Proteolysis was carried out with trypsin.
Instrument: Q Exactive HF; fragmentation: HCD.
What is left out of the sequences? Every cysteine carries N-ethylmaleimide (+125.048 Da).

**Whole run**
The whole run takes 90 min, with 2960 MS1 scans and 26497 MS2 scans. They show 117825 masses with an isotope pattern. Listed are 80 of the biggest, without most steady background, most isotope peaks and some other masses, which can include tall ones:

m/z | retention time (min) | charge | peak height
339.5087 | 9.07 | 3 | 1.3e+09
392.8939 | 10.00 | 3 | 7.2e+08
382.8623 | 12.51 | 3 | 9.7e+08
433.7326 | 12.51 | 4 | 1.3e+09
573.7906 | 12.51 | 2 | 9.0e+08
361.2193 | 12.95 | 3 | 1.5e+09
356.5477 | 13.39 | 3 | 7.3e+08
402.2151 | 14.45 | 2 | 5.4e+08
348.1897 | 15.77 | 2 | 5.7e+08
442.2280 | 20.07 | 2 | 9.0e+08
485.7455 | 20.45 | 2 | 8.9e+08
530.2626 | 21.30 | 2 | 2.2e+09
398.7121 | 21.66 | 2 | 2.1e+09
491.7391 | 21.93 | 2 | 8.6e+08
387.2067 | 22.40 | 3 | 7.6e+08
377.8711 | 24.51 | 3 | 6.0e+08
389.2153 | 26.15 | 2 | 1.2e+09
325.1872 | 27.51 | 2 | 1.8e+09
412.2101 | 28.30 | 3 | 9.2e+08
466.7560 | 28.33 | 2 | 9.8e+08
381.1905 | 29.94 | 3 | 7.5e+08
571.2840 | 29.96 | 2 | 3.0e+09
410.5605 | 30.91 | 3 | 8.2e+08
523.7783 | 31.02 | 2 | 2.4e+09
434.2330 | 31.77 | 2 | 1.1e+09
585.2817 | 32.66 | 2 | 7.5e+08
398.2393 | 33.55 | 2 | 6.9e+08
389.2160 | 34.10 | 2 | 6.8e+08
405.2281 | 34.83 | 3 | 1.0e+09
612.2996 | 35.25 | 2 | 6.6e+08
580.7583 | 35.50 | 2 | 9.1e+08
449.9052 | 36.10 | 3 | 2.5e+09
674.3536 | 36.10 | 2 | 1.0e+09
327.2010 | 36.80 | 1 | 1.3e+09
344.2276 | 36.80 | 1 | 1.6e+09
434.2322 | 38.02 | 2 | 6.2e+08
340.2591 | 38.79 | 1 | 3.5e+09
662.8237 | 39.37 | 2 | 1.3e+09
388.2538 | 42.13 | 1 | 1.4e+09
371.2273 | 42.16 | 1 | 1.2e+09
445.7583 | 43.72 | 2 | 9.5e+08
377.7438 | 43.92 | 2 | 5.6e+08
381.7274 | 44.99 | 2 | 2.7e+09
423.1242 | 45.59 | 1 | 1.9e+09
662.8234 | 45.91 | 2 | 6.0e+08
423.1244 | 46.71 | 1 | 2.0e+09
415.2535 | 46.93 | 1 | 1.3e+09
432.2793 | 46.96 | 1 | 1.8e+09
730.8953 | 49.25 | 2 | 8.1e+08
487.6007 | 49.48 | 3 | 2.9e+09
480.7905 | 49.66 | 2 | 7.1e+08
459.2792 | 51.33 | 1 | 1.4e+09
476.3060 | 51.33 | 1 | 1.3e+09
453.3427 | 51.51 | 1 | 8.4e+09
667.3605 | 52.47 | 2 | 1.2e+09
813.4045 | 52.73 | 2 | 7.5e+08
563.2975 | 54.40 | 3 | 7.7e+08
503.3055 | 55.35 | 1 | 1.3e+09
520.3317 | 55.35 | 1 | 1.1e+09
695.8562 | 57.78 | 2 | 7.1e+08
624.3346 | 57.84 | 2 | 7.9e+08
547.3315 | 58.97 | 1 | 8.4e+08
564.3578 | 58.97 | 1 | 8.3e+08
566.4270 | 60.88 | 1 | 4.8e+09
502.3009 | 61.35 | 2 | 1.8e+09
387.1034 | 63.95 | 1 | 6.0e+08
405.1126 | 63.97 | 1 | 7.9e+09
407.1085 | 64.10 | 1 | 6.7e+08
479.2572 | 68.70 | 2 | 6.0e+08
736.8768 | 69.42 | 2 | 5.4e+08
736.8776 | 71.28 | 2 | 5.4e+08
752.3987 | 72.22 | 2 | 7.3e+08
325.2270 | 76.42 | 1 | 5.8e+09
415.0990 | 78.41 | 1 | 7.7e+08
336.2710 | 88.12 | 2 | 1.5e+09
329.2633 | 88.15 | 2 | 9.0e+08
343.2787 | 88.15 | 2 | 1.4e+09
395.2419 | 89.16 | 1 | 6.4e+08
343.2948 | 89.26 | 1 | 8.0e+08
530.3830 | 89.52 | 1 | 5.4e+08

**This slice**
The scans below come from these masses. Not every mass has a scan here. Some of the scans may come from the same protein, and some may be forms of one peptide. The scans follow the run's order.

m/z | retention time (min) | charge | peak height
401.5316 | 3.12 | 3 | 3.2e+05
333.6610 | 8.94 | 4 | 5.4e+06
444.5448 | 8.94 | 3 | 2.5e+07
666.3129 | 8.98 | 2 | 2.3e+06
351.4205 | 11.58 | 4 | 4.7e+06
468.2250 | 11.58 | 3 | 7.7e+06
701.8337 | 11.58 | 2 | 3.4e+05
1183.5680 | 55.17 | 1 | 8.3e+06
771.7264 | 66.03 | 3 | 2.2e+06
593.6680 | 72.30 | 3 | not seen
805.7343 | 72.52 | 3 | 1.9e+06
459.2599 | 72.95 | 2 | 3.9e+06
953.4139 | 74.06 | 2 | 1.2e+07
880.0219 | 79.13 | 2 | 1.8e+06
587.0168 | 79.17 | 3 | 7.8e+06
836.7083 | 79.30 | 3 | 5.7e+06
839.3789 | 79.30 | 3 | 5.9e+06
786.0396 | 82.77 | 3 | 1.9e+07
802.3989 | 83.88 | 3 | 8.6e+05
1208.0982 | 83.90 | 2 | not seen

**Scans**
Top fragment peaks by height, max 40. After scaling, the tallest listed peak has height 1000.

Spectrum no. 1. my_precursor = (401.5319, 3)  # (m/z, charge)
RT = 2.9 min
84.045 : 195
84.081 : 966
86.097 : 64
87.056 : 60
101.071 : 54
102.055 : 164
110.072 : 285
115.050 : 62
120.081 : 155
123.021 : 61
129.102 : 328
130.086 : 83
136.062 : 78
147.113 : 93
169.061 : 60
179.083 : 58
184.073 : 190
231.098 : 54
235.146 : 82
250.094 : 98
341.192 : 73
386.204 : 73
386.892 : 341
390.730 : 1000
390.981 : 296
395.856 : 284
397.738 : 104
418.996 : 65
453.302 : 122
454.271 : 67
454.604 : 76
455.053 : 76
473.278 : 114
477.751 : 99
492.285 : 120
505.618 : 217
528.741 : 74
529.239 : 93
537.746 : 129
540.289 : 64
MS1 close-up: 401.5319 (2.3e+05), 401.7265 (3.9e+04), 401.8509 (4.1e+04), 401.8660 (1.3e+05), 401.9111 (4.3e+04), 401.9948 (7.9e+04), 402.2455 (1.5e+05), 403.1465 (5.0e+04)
Peptide call: KEEFEHQQK
Chance of being right: 60%
From: Heat shock protein hsp-1 (hsp-1, P09446), if the peptide is right
Labelled peaks: 84.045 -> immonium E-H2O; 84.081 -> immonium K-NH3; 101.071 -> immonium Q; 102.055 -> immonium E; 110.072 -> immonium H; 120.081 -> immonium F; 129.102 -> y1-H2O; 130.086 -> y1-NH3; 147.113 -> y1; 386.204 -> y3-NH3; 395.856 -> precursor-NH3+++; 528.741 -> b8++; 529.239 -> y8-NH3++; 537.746 -> y8++; 540.289 -> y4

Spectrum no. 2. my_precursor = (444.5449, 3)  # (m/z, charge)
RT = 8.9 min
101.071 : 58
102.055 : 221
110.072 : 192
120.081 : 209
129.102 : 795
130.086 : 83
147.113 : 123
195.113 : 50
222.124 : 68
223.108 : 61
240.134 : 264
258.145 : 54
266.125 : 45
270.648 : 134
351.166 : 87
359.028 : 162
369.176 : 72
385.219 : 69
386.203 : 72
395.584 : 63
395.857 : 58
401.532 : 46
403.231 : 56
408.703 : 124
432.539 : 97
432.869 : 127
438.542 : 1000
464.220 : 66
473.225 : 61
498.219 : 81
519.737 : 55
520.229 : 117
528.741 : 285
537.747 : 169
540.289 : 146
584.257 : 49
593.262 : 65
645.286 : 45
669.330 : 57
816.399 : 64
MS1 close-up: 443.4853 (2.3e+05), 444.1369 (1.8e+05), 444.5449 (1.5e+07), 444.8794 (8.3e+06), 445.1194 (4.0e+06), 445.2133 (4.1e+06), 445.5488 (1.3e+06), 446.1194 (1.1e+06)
Peptide call: EKEEFEHQQK
Chance of being right: 99%
From: Heat shock protein hsp-1 (hsp-1, P09446)
Labelled peaks: 101.071 -> immonium Q; 102.055 -> a1; 110.072 -> immonium H; 120.081 -> immonium F; 129.102 -> y1-H2O; 130.086 -> y1-NH3; 147.113 -> y1; 240.134 -> b2-H2O; 258.145 -> b2; 266.125 -> internal HQ; 270.648 -> y4++; 369.176 -> b3-H2O; 385.219 -> y3-H2O; 386.203 -> y3-NH3; 401.532 -> y9+++; 403.231 -> y3; 408.703 -> y6++; 438.542 -> precursor-H2O+++; 464.220 -> y7-H2O++; 473.225 -> y7++; 498.219 -> b4-H2O; 520.229 -> b8-H2O++; 528.741 -> y8-H2O++; 537.747 -> y8++; 540.289 -> y4; 584.257 -> b9-H2O++; 593.262 -> b9++; 645.286 -> b5-H2O; 669.330 -> y5; 816.399 -> y6

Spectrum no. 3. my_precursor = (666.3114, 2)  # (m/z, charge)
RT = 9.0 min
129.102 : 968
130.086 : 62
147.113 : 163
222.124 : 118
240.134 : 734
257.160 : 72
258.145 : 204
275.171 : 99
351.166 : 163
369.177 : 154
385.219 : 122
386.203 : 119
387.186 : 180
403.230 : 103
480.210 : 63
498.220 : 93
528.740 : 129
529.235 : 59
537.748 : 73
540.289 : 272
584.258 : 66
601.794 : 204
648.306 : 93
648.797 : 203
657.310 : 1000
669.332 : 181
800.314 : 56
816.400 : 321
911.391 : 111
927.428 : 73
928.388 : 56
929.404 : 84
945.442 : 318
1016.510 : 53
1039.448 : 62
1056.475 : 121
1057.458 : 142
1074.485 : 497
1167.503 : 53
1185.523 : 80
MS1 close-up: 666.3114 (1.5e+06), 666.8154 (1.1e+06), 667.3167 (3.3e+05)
The same neutral mass as scan 2, at another charge and at about the same time. Shared peaks include that scan's b2, y1, y3, y4, y5, y6 and y8++.
Peptide call: EKEEFEHQQK
Chance of being right: 90%
From: Heat shock protein hsp-1 (hsp-1, P09446)
Labelled peaks: 129.102 -> y1-H2O; 130.086 -> y1-NH3; 147.113 -> y1; 240.134 -> b2-H2O; 257.160 -> y2-H2O; 258.145 -> b2; 275.171 -> y2; 369.177 -> b3-H2O; 385.219 -> y3-H2O; 386.203 -> y3-NH3; 387.186 -> b3; 403.230 -> y3; 498.220 -> b4-H2O; 528.740 -> y8-H2O++; 529.235 -> b8++; 537.748 -> y8++; 540.289 -> y4; 584.258 -> b9-H2O++; 601.794 -> y9++; 657.310 -> precursor-H2O++; 669.332 -> y5; 816.400 -> y6; 911.391 -> b7-H2O; 927.428 -> y7-H2O; 929.404 -> b7; 945.442 -> y7; 1039.448 -> b8-H2O; 1056.475 -> y8-H2O; 1057.458 -> b8; 1074.485 -> y8; 1167.503 -> b9-H2O; 1185.523 -> b9

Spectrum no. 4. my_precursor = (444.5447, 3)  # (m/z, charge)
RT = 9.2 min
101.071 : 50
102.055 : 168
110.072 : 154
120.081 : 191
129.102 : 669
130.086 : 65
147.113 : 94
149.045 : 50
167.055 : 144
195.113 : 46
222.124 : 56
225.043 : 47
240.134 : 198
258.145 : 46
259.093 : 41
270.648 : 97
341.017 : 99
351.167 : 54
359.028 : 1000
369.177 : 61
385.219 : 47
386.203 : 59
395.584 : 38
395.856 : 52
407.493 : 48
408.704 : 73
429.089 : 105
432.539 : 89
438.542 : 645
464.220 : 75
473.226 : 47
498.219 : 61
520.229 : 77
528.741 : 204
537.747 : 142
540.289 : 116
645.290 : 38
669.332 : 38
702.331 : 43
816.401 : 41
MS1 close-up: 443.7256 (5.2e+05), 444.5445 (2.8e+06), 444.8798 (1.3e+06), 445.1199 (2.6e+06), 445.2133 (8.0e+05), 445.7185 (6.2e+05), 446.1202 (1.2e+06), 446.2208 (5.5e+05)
Same precursor as scan 2 and at about the same time. Shared peaks include that scan's y1, y4, y4++, y5, y6, y6++, y7++ and y8++.
Peptide call: EKEEFEHQQK
Chance of being right: 99%
From: Heat shock protein hsp-1 (hsp-1, P09446)
Labelled peaks: 101.071 -> immonium Q; 102.055 -> a1; 110.072 -> immonium H; 120.081 -> immonium F; 129.102 -> y1-H2O; 130.086 -> y1-NH3; 147.113 -> y1; 240.134 -> b2-H2O; 258.145 -> b2; 259.093 -> internal EE; 270.648 -> y4++; 369.177 -> b3-H2O; 385.219 -> y3-H2O; 386.203 -> y3-NH3; 408.704 -> y6++; 438.542 -> precursor-H2O+++; 464.220 -> y7-H2O++; 473.226 -> y7++; 498.219 -> b4-H2O; 520.229 -> b8-H2O++; 528.741 -> y8-H2O++; 537.747 -> y8++; 540.289 -> y4; 645.290 -> b5-H2O; 669.332 -> y5; 816.401 -> y6

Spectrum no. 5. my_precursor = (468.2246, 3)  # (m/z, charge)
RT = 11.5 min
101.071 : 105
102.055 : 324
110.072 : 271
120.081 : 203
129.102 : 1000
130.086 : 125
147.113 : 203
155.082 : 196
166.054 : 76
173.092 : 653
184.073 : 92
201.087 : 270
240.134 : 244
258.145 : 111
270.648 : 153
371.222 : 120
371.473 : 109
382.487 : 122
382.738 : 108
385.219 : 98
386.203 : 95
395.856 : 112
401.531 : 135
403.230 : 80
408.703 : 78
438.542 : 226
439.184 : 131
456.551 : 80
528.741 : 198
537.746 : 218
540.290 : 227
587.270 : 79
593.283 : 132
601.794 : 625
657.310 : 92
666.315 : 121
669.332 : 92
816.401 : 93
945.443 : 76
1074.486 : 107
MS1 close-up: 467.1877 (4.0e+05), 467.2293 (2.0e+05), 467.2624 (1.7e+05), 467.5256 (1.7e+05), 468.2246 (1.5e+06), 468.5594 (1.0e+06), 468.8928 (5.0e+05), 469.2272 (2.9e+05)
Compared with scan 2, this peptide measures about 71.04 Da heavier. The peaks in common include scan 2's y3, y4, y4++, y5, y6, y6++, y8++ and y9+++.
Peptide call: AEKEEFEHQQK
Chance of being right: 99%
From: Heat shock protein hsp-1 (hsp-1, P09446)
Labelled peaks: 101.071 -> immonium Q; 102.055 -> immonium E; 110.072 -> immonium H; 120.081 -> immonium F; 129.102 -> y1-H2O; 130.086 -> y1-NH3; 147.113 -> y1; 173.092 -> a2; 201.087 -> b2; 258.145 -> y2-NH3; 270.648 -> y4++; 385.219 -> y3-H2O; 386.203 -> y3-NH3; 401.531 -> y9+++; 403.230 -> y3; 408.703 -> y6++; 528.741 -> y8-H2O++; 537.746 -> y8++; 540.290 -> y4; 587.270 -> b5; 593.283 -> y9-NH3++; 601.794 -> y9++; 657.310 -> y10-H2O++; 666.315 -> y10++; 669.332 -> y5; 816.401 -> y6; 945.443 -> y7; 1074.486 -> y8

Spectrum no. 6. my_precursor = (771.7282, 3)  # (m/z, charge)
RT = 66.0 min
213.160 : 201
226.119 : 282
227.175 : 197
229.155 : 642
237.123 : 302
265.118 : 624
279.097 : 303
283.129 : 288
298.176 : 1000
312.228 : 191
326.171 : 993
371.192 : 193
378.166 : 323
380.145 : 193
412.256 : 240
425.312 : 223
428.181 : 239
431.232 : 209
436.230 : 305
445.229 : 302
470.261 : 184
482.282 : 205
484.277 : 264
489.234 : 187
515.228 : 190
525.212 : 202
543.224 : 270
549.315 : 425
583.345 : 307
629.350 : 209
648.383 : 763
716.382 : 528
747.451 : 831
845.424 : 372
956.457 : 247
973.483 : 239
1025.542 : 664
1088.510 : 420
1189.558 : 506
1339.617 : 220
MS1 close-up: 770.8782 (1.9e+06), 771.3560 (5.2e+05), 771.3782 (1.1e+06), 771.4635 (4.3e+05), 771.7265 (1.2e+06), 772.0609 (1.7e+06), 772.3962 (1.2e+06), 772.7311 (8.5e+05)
Peptide call: GAHGIIVVYDVTDQESFNNVK[Label:13C(6)15N(2)]
Chance of being right: 99%
Labelled peaks: 312.228 -> internal IVV; 378.166 -> internal VYD; 425.312 -> internal IIVV; 436.230 -> b5; 482.282 -> y4; 549.315 -> b6; 629.350 -> y5; 648.383 -> b7; 716.382 -> y6; 747.451 -> b8; 845.424 -> y7; 956.457 -> y8-NH3; 973.483 -> y8; 1025.542 -> b10; 1088.510 -> y9; 1189.558 -> y10

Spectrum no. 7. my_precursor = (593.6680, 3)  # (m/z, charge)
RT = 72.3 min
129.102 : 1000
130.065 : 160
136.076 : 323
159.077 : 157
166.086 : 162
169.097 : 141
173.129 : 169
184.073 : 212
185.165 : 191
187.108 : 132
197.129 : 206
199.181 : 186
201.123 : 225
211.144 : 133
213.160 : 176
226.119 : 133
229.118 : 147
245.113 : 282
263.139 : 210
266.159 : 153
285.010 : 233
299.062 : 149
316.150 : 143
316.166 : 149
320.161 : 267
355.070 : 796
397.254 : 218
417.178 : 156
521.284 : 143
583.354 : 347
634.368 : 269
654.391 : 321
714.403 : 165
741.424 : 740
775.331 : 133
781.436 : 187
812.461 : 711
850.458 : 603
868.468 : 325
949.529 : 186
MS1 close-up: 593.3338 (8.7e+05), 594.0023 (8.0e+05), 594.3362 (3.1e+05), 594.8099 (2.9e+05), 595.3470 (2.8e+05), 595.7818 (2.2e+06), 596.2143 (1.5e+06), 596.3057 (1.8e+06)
Peptide call: VNIHGIFSVASASVIEK[Label:13C(6)15N(2)]
Chance of being right: 99%
Labelled peaks: 266.159 -> y2-H2O; 397.254 -> y3; 521.284 -> b5; 583.354 -> y5; 634.368 -> b6; 654.391 -> y6; 741.424 -> y7; 781.436 -> b7; 812.461 -> y8; 850.458 -> b8-H2O; 868.468 -> b8; 949.529 -> b9-H2O

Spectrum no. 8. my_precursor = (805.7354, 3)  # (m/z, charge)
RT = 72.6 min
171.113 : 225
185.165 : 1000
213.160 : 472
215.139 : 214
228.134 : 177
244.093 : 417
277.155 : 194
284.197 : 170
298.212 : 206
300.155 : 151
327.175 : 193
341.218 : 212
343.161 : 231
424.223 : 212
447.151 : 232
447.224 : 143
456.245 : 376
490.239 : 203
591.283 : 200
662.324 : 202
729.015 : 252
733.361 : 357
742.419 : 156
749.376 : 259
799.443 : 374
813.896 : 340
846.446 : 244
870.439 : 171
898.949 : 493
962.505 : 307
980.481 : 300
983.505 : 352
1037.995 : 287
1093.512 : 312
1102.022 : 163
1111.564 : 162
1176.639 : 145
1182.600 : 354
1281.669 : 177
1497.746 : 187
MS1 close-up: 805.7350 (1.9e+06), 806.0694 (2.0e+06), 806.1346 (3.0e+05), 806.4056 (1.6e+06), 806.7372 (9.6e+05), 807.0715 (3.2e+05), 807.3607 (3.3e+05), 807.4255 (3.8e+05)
Peptide call: LVQDYGLESEVAQHLAATYGDK[Label:13C(6)15N(2)]
Chance of being right: 99%
Labelled peaks: 171.113 -> internal GL; 185.165 -> a2; 213.160 -> b2; 228.134 -> internal VQ; 244.093 -> internal QD; 300.155 -> internal GLE; 327.175 -> y3; 341.218 -> b3; 343.161 -> internal VQD; 456.245 -> b4; 490.239 -> y4; 591.283 -> y5; 662.324 -> y6; 733.361 -> y7; 749.376 -> y14++; 813.896 -> y15++; 846.446 -> y8; 870.439 -> y16++; 898.949 -> y17++; 980.481 -> y18++; 983.505 -> y9; 1037.995 -> y19++; 1093.512 -> y20-NH3++; 1102.022 -> y20++; 1111.564 -> y10; 1182.600 -> y11; 1281.669 -> y12; 1497.746 -> y14

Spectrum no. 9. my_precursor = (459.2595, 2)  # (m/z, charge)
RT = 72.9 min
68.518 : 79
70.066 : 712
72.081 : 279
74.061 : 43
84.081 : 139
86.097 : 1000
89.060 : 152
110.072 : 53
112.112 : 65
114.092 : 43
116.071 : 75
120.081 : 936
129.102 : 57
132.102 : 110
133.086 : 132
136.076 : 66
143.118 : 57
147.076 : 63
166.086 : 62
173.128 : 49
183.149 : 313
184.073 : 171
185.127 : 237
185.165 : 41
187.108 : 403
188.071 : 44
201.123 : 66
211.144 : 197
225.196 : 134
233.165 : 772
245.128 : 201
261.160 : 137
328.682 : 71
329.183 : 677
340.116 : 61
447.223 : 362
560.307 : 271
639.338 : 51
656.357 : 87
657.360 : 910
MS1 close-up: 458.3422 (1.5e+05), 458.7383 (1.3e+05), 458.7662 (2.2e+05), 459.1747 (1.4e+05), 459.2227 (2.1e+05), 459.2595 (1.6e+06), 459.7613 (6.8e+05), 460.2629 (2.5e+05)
Peptide call: FLPLFDR[Label:13C(6)15N(4)]
Chance of being right: 95%
Labelled peaks: 70.066 -> immonium P; 86.097 -> immonium L/I; 120.081 -> immonium F; 183.149 -> internal LP-CO; 185.127 -> y1; 211.144 -> internal LP; 233.165 -> a2; 261.160 -> b2; 329.183 -> y5++; 447.223 -> y3; 560.307 -> y4; 657.360 -> y5

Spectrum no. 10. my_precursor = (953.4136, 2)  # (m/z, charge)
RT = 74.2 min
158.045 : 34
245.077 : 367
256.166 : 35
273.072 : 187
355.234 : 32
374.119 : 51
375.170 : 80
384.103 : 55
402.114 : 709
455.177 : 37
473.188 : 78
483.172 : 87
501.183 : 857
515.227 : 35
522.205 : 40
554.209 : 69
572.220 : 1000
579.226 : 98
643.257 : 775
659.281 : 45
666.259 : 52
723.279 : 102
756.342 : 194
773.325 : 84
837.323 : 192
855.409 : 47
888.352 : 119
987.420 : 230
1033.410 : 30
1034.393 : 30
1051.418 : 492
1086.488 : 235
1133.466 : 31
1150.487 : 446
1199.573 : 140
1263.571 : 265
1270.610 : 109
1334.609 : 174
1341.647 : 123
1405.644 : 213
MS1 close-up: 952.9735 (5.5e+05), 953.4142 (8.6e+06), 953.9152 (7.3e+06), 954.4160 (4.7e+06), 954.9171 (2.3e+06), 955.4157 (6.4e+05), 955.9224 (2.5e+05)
Peptide call: [Acetyl]-DDDIAALVVDNGSGM[Oxidation]CK
Chance of being right: 99%
Labelled peaks: 158.045 -> b1; 245.077 -> a2; 256.166 -> internal IAA; 273.072 -> b2; 355.234 -> internal AALV; 375.170 -> y2; 473.188 -> a4; 483.172 -> b4-H2O; 501.183 -> b4; 515.227 -> y4-CH4SO; 522.205 -> y3; 554.209 -> b5-H2O; 572.220 -> b5; 579.226 -> y4; 643.257 -> b6; 659.281 -> y6-CH4SO; 666.259 -> y5; 723.279 -> y6; 756.342 -> b7; 773.325 -> y7-CH4SO; 837.323 -> y7; 855.409 -> b8; 888.352 -> y8-CH4SO; 987.420 -> y9-CH4SO; 1033.410 -> y9-H2O; 1034.393 -> y9-NH3; 1051.418 -> y9; 1086.488 -> y10-CH4SO; 1133.466 -> y10-NH3; 1150.487 -> y10; 1199.573 -> y11-CH4SO; 1263.571 -> y11; 1270.610 -> y12-CH4SO; 1334.609 -> y12; 1341.647 -> y13-CH4SO; 1405.644 -> y13

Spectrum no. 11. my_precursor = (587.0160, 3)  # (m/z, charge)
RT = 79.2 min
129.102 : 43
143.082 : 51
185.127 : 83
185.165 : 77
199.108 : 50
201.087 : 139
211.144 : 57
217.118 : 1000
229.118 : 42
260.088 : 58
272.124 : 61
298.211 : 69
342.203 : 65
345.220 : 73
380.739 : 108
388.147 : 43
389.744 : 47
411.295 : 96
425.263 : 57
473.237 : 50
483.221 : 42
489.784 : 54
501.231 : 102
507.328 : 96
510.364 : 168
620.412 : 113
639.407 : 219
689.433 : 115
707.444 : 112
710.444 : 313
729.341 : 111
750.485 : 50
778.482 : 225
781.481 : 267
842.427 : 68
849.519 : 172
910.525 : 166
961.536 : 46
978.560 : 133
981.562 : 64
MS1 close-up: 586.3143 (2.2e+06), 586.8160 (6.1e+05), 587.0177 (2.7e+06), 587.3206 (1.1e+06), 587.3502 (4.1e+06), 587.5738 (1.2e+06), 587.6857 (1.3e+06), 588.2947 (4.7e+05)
Peptide call: R[Label:13C(6)15N(4)]QVLLSAAEAAEVILR[Label:13C(6)15N(4)]
Chance of being right: 99%
Labelled peaks: 143.082 -> internal AA; 185.127 -> y1; 201.087 -> internal AE; 229.118 -> internal EV; 272.124 -> internal AAE; 298.211 -> y2; 342.203 -> internal EVI; 345.220 -> b6-H2O++; 380.739 -> b7-H2O++; 389.744 -> b7++; 411.295 -> y3; 425.263 -> b8++; 489.784 -> b9++; 507.328 -> b4; 510.364 -> y4; 620.412 -> b5; 639.407 -> y5; 689.433 -> b6-H2O; 707.444 -> b6; 710.444 -> y6; 750.485 -> a7; 778.482 -> b7; 781.481 -> y7; 849.519 -> b8; 910.525 -> y8; 961.536 -> b9-NH3; 978.560 -> b9; 981.562 -> y9

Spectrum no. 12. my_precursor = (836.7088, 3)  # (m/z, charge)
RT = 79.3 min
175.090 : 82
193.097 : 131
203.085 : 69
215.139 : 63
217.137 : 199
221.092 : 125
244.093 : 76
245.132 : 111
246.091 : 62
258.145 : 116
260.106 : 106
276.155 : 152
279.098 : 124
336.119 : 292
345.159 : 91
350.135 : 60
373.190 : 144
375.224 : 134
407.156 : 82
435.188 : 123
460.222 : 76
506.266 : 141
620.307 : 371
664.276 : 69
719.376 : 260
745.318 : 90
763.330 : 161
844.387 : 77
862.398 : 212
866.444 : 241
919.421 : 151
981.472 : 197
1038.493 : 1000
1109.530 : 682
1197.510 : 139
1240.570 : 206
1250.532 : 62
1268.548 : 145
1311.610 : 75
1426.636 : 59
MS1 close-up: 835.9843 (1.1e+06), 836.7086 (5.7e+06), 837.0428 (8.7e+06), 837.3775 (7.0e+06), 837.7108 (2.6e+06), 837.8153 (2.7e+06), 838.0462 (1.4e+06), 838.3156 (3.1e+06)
Peptide call: IMQSSSEVGYDAMAGDFVNMVEK
Chance of being right: 99%
Labelled peaks: 175.090 -> internal AM-CO; 193.097 -> internal GY-CO; 203.085 -> internal AM; 217.137 -> a2; 221.092 -> internal GY; 244.093 -> internal AGD; 245.132 -> b2; 246.091 -> internal NM; 258.145 -> y2-H2O; 260.106 -> internal MQ; 276.155 -> y2; 279.098 -> internal YD; 336.119 -> internal GYD; 345.159 -> internal VNM; 350.135 -> internal YDA; 373.190 -> b3; 375.224 -> y3; 407.156 -> internal GYDA; 435.188 -> internal VGYD; 460.222 -> b4; 506.266 -> y4; 620.307 -> y5; 719.376 -> y6; 745.318 -> b7-H2O; 763.330 -> b7; 844.387 -> b8-H2O; 862.398 -> b8; 866.444 -> y7; 919.421 -> b9; 981.472 -> y8; 1038.493 -> y9; 1109.530 -> y10; 1197.510 -> b11; 1240.570 -> y11; 1250.532 -> b12-H2O; 1268.548 -> b12; 1311.610 -> y12; 1426.636 -> y13

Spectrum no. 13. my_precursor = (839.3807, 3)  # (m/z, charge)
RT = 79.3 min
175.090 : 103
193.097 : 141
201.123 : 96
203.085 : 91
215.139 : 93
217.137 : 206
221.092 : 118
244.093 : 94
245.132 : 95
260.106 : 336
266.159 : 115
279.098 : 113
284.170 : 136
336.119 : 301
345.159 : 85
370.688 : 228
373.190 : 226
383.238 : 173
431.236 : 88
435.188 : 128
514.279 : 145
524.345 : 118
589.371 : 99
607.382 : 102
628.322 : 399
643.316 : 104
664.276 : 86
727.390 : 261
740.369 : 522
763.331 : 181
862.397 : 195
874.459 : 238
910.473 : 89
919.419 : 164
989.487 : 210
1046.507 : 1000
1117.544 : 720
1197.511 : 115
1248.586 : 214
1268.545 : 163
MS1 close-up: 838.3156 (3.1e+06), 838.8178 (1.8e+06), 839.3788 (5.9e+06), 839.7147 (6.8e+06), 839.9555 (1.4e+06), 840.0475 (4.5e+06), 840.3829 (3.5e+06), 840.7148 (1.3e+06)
Relative to scan 12, this peptide measures about 8.02 Da heavier. Shared peaks include scan 12's b2, b3, b7, b8, b9, b11 and b12. Moved by the same mass: that scan's y2 to 284.170, y3 to 383.238, y4 to 514.279, y5 to 628.322, y6 to 727.390.
Peptide call: IMQSSSEVGYDAMAGDFVNMVEK[Label:13C(6)15N(2)]
Chance of being right: 99%
Labelled peaks: 175.090 -> internal AM-CO; 193.097 -> internal GY-CO; 203.085 -> internal AM; 217.137 -> a2; 221.092 -> internal GY; 244.093 -> internal AGD; 245.132 -> b2; 260.106 -> internal MQ; 266.159 -> y2-H2O; 279.098 -> internal YD; 284.170 -> y2; 336.119 -> internal GYD; 345.159 -> internal VNM; 373.190 -> b3; 383.238 -> y3; 435.188 -> internal VGYD; 514.279 -> y4; 628.322 -> y5; 727.390 -> y6; 763.331 -> b7; 862.397 -> b8; 874.459 -> y7; 919.419 -> b9; 989.487 -> y8; 1046.507 -> y9; 1117.544 -> y10; 1197.511 -> b11; 1248.586 -> y11; 1268.545 -> b12

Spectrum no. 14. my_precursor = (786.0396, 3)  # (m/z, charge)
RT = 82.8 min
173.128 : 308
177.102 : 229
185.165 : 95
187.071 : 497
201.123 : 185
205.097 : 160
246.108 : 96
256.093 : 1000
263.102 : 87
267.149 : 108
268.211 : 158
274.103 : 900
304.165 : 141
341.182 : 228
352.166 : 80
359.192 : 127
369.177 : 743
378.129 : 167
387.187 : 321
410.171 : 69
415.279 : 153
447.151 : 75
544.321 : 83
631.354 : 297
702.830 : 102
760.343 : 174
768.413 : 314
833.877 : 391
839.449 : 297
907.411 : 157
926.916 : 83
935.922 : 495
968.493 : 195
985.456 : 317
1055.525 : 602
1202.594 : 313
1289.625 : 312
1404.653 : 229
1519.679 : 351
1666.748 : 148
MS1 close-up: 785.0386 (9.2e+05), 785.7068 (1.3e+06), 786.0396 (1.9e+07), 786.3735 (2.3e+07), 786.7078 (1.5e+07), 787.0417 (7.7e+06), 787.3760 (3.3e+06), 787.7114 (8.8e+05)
Peptide call: DASIVGFFDDSFSEAHSEFLK[Label:13C(6)15N(2)]
Chance of being right: 90%
Labelled peaks: 173.128 -> internal SI-CO; 177.102 -> internal GF-CO; 187.071 -> b2; 201.123 -> internal SI; 205.097 -> internal GF; 246.108 -> a3; 256.093 -> b3-H2O; 263.102 -> internal FD; 268.211 -> y2; 274.103 -> b3; 304.165 -> internal VGF; 352.166 -> internal GFF; 359.192 -> a4; 369.177 -> b4-H2O; 378.129 -> internal FDD; 387.187 -> b4; 410.171 -> internal FFD; 415.279 -> y3; 544.321 -> y4; 631.354 -> y5; 702.830 -> y12++; 760.343 -> y13++; 768.413 -> y6; 833.877 -> y14++; 839.449 -> y7; 907.411 -> y15++; 926.916 -> y16-H2O++; 935.922 -> y16++; 968.493 -> y8; 985.456 -> y17++; 1055.525 -> y9; 1202.594 -> y10; 1289.625 -> y11; 1404.653 -> y12; 1519.679 -> y13; 1666.748 -> y14

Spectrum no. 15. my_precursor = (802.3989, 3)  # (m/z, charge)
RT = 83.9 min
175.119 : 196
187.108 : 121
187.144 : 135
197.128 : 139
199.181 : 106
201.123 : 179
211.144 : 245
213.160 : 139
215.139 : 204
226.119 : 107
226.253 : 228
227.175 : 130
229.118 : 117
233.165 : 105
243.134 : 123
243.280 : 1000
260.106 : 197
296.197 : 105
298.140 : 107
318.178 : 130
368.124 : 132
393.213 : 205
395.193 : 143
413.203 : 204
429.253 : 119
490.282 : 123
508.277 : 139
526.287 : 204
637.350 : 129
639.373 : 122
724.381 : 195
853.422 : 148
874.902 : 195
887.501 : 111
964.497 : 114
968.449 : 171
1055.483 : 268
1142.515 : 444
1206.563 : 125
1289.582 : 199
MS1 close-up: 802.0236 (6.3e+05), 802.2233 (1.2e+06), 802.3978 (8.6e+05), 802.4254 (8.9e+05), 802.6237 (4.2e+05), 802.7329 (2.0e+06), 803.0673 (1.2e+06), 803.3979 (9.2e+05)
Peptide call: ETVTILPGASFFSSDESFAMIR
Chance of being right: 90%
Labelled peaks: 175.119 -> y1; 226.119 -> internal PGA; 413.203 -> b4-H2O; 490.282 -> y4; 526.287 -> b5-H2O; 637.350 -> y5; 639.373 -> b6-H2O; 724.381 -> y6; 853.422 -> y7; 874.902 -> y16++; 968.449 -> y8; 1055.483 -> y9; 1142.515 -> y10; 1289.582 -> y11

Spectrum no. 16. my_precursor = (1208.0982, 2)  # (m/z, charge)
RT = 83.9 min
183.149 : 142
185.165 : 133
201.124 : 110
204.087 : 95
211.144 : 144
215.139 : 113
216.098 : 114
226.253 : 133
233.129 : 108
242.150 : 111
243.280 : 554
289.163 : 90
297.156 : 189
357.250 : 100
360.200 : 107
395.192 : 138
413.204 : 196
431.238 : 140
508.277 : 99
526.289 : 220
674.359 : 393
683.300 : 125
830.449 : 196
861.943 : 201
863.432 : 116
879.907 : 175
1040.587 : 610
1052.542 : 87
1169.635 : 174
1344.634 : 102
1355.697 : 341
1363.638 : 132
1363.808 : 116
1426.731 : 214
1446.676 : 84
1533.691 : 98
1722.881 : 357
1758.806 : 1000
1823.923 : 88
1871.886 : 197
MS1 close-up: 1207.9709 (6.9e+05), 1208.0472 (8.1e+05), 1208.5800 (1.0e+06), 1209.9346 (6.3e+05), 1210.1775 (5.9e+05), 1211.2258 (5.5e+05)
Peptide call: ETVTILPGASFFSSDESFAMIR[Label:13C(6)15N(4)]
Chance of being right: 60%
Labelled peaks: 216.098 -> internal GAS; 413.204 -> b4-H2O; 526.289 -> b5-H2O; 863.432 -> y7; 879.907 -> y16++; 1533.691 -> y13; 1758.806 -> y16; 1871.886 -> y17

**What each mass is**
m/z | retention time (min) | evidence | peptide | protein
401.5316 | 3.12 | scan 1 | KEEFEHQQK (uncertain) | hsp-1, if the peptide is right
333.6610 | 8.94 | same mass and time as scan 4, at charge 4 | EKEEFEHQQK | hsp-1
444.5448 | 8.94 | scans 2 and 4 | EKEEFEHQQK | hsp-1
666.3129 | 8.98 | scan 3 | EKEEFEHQQK | hsp-1
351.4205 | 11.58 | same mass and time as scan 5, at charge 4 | AEKEEFEHQQK | hsp-1
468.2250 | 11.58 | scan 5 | AEKEEFEHQQK | hsp-1
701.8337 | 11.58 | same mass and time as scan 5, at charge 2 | AEKEEFEHQQK | hsp-1
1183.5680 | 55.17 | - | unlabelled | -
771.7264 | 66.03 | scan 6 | GAHGIIVVYDVTDQESFNNVK[Label:13C(6)15N(2)] | -
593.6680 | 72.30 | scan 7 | VNIHGIFSVASASVIEK[Label:13C(6)15N(2)] | -
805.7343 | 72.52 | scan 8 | LVQDYGLESEVAQHLAATYGDK[Label:13C(6)15N(2)] | -
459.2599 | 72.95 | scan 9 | FLPLFDR[Label:13C(6)15N(4)] | -
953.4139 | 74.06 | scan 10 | [Acetyl]-DDDIAALVVDNGSGM[Oxidation]CK | -
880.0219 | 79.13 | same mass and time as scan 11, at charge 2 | R[Label:13C(6)15N(4)]QVLLSAAEAAEVILR[Label:13C(6)15N(4)] | -
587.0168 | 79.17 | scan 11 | R[Label:13C(6)15N(4)]QVLLSAAEAAEVILR[Label:13C(6)15N(4)] | -
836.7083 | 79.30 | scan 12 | IMQSSSEVGYDAMAGDFVNMVEK | -
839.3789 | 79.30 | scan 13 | IMQSSSEVGYDAMAGDFVNMVEK[Label:13C(6)15N(2)] | -
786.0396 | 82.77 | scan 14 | DASIVGFFDDSFSEAHSEFLK[Label:13C(6)15N(2)] | -
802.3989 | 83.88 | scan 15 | ETVTILPGASFFSSDESFAMIR | -
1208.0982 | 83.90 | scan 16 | ETVTILPGASFFSSDESFAMIR[Label:13C(6)15N(4)] (uncertain) | -

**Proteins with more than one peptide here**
- Scans 2, 3, 4 and 5: 2 peptides of Heat shock protein hsp-1 (hsp-1, P09446). These scans cover residues 588-598 of its 640 residues. Scan 1 may belong here too.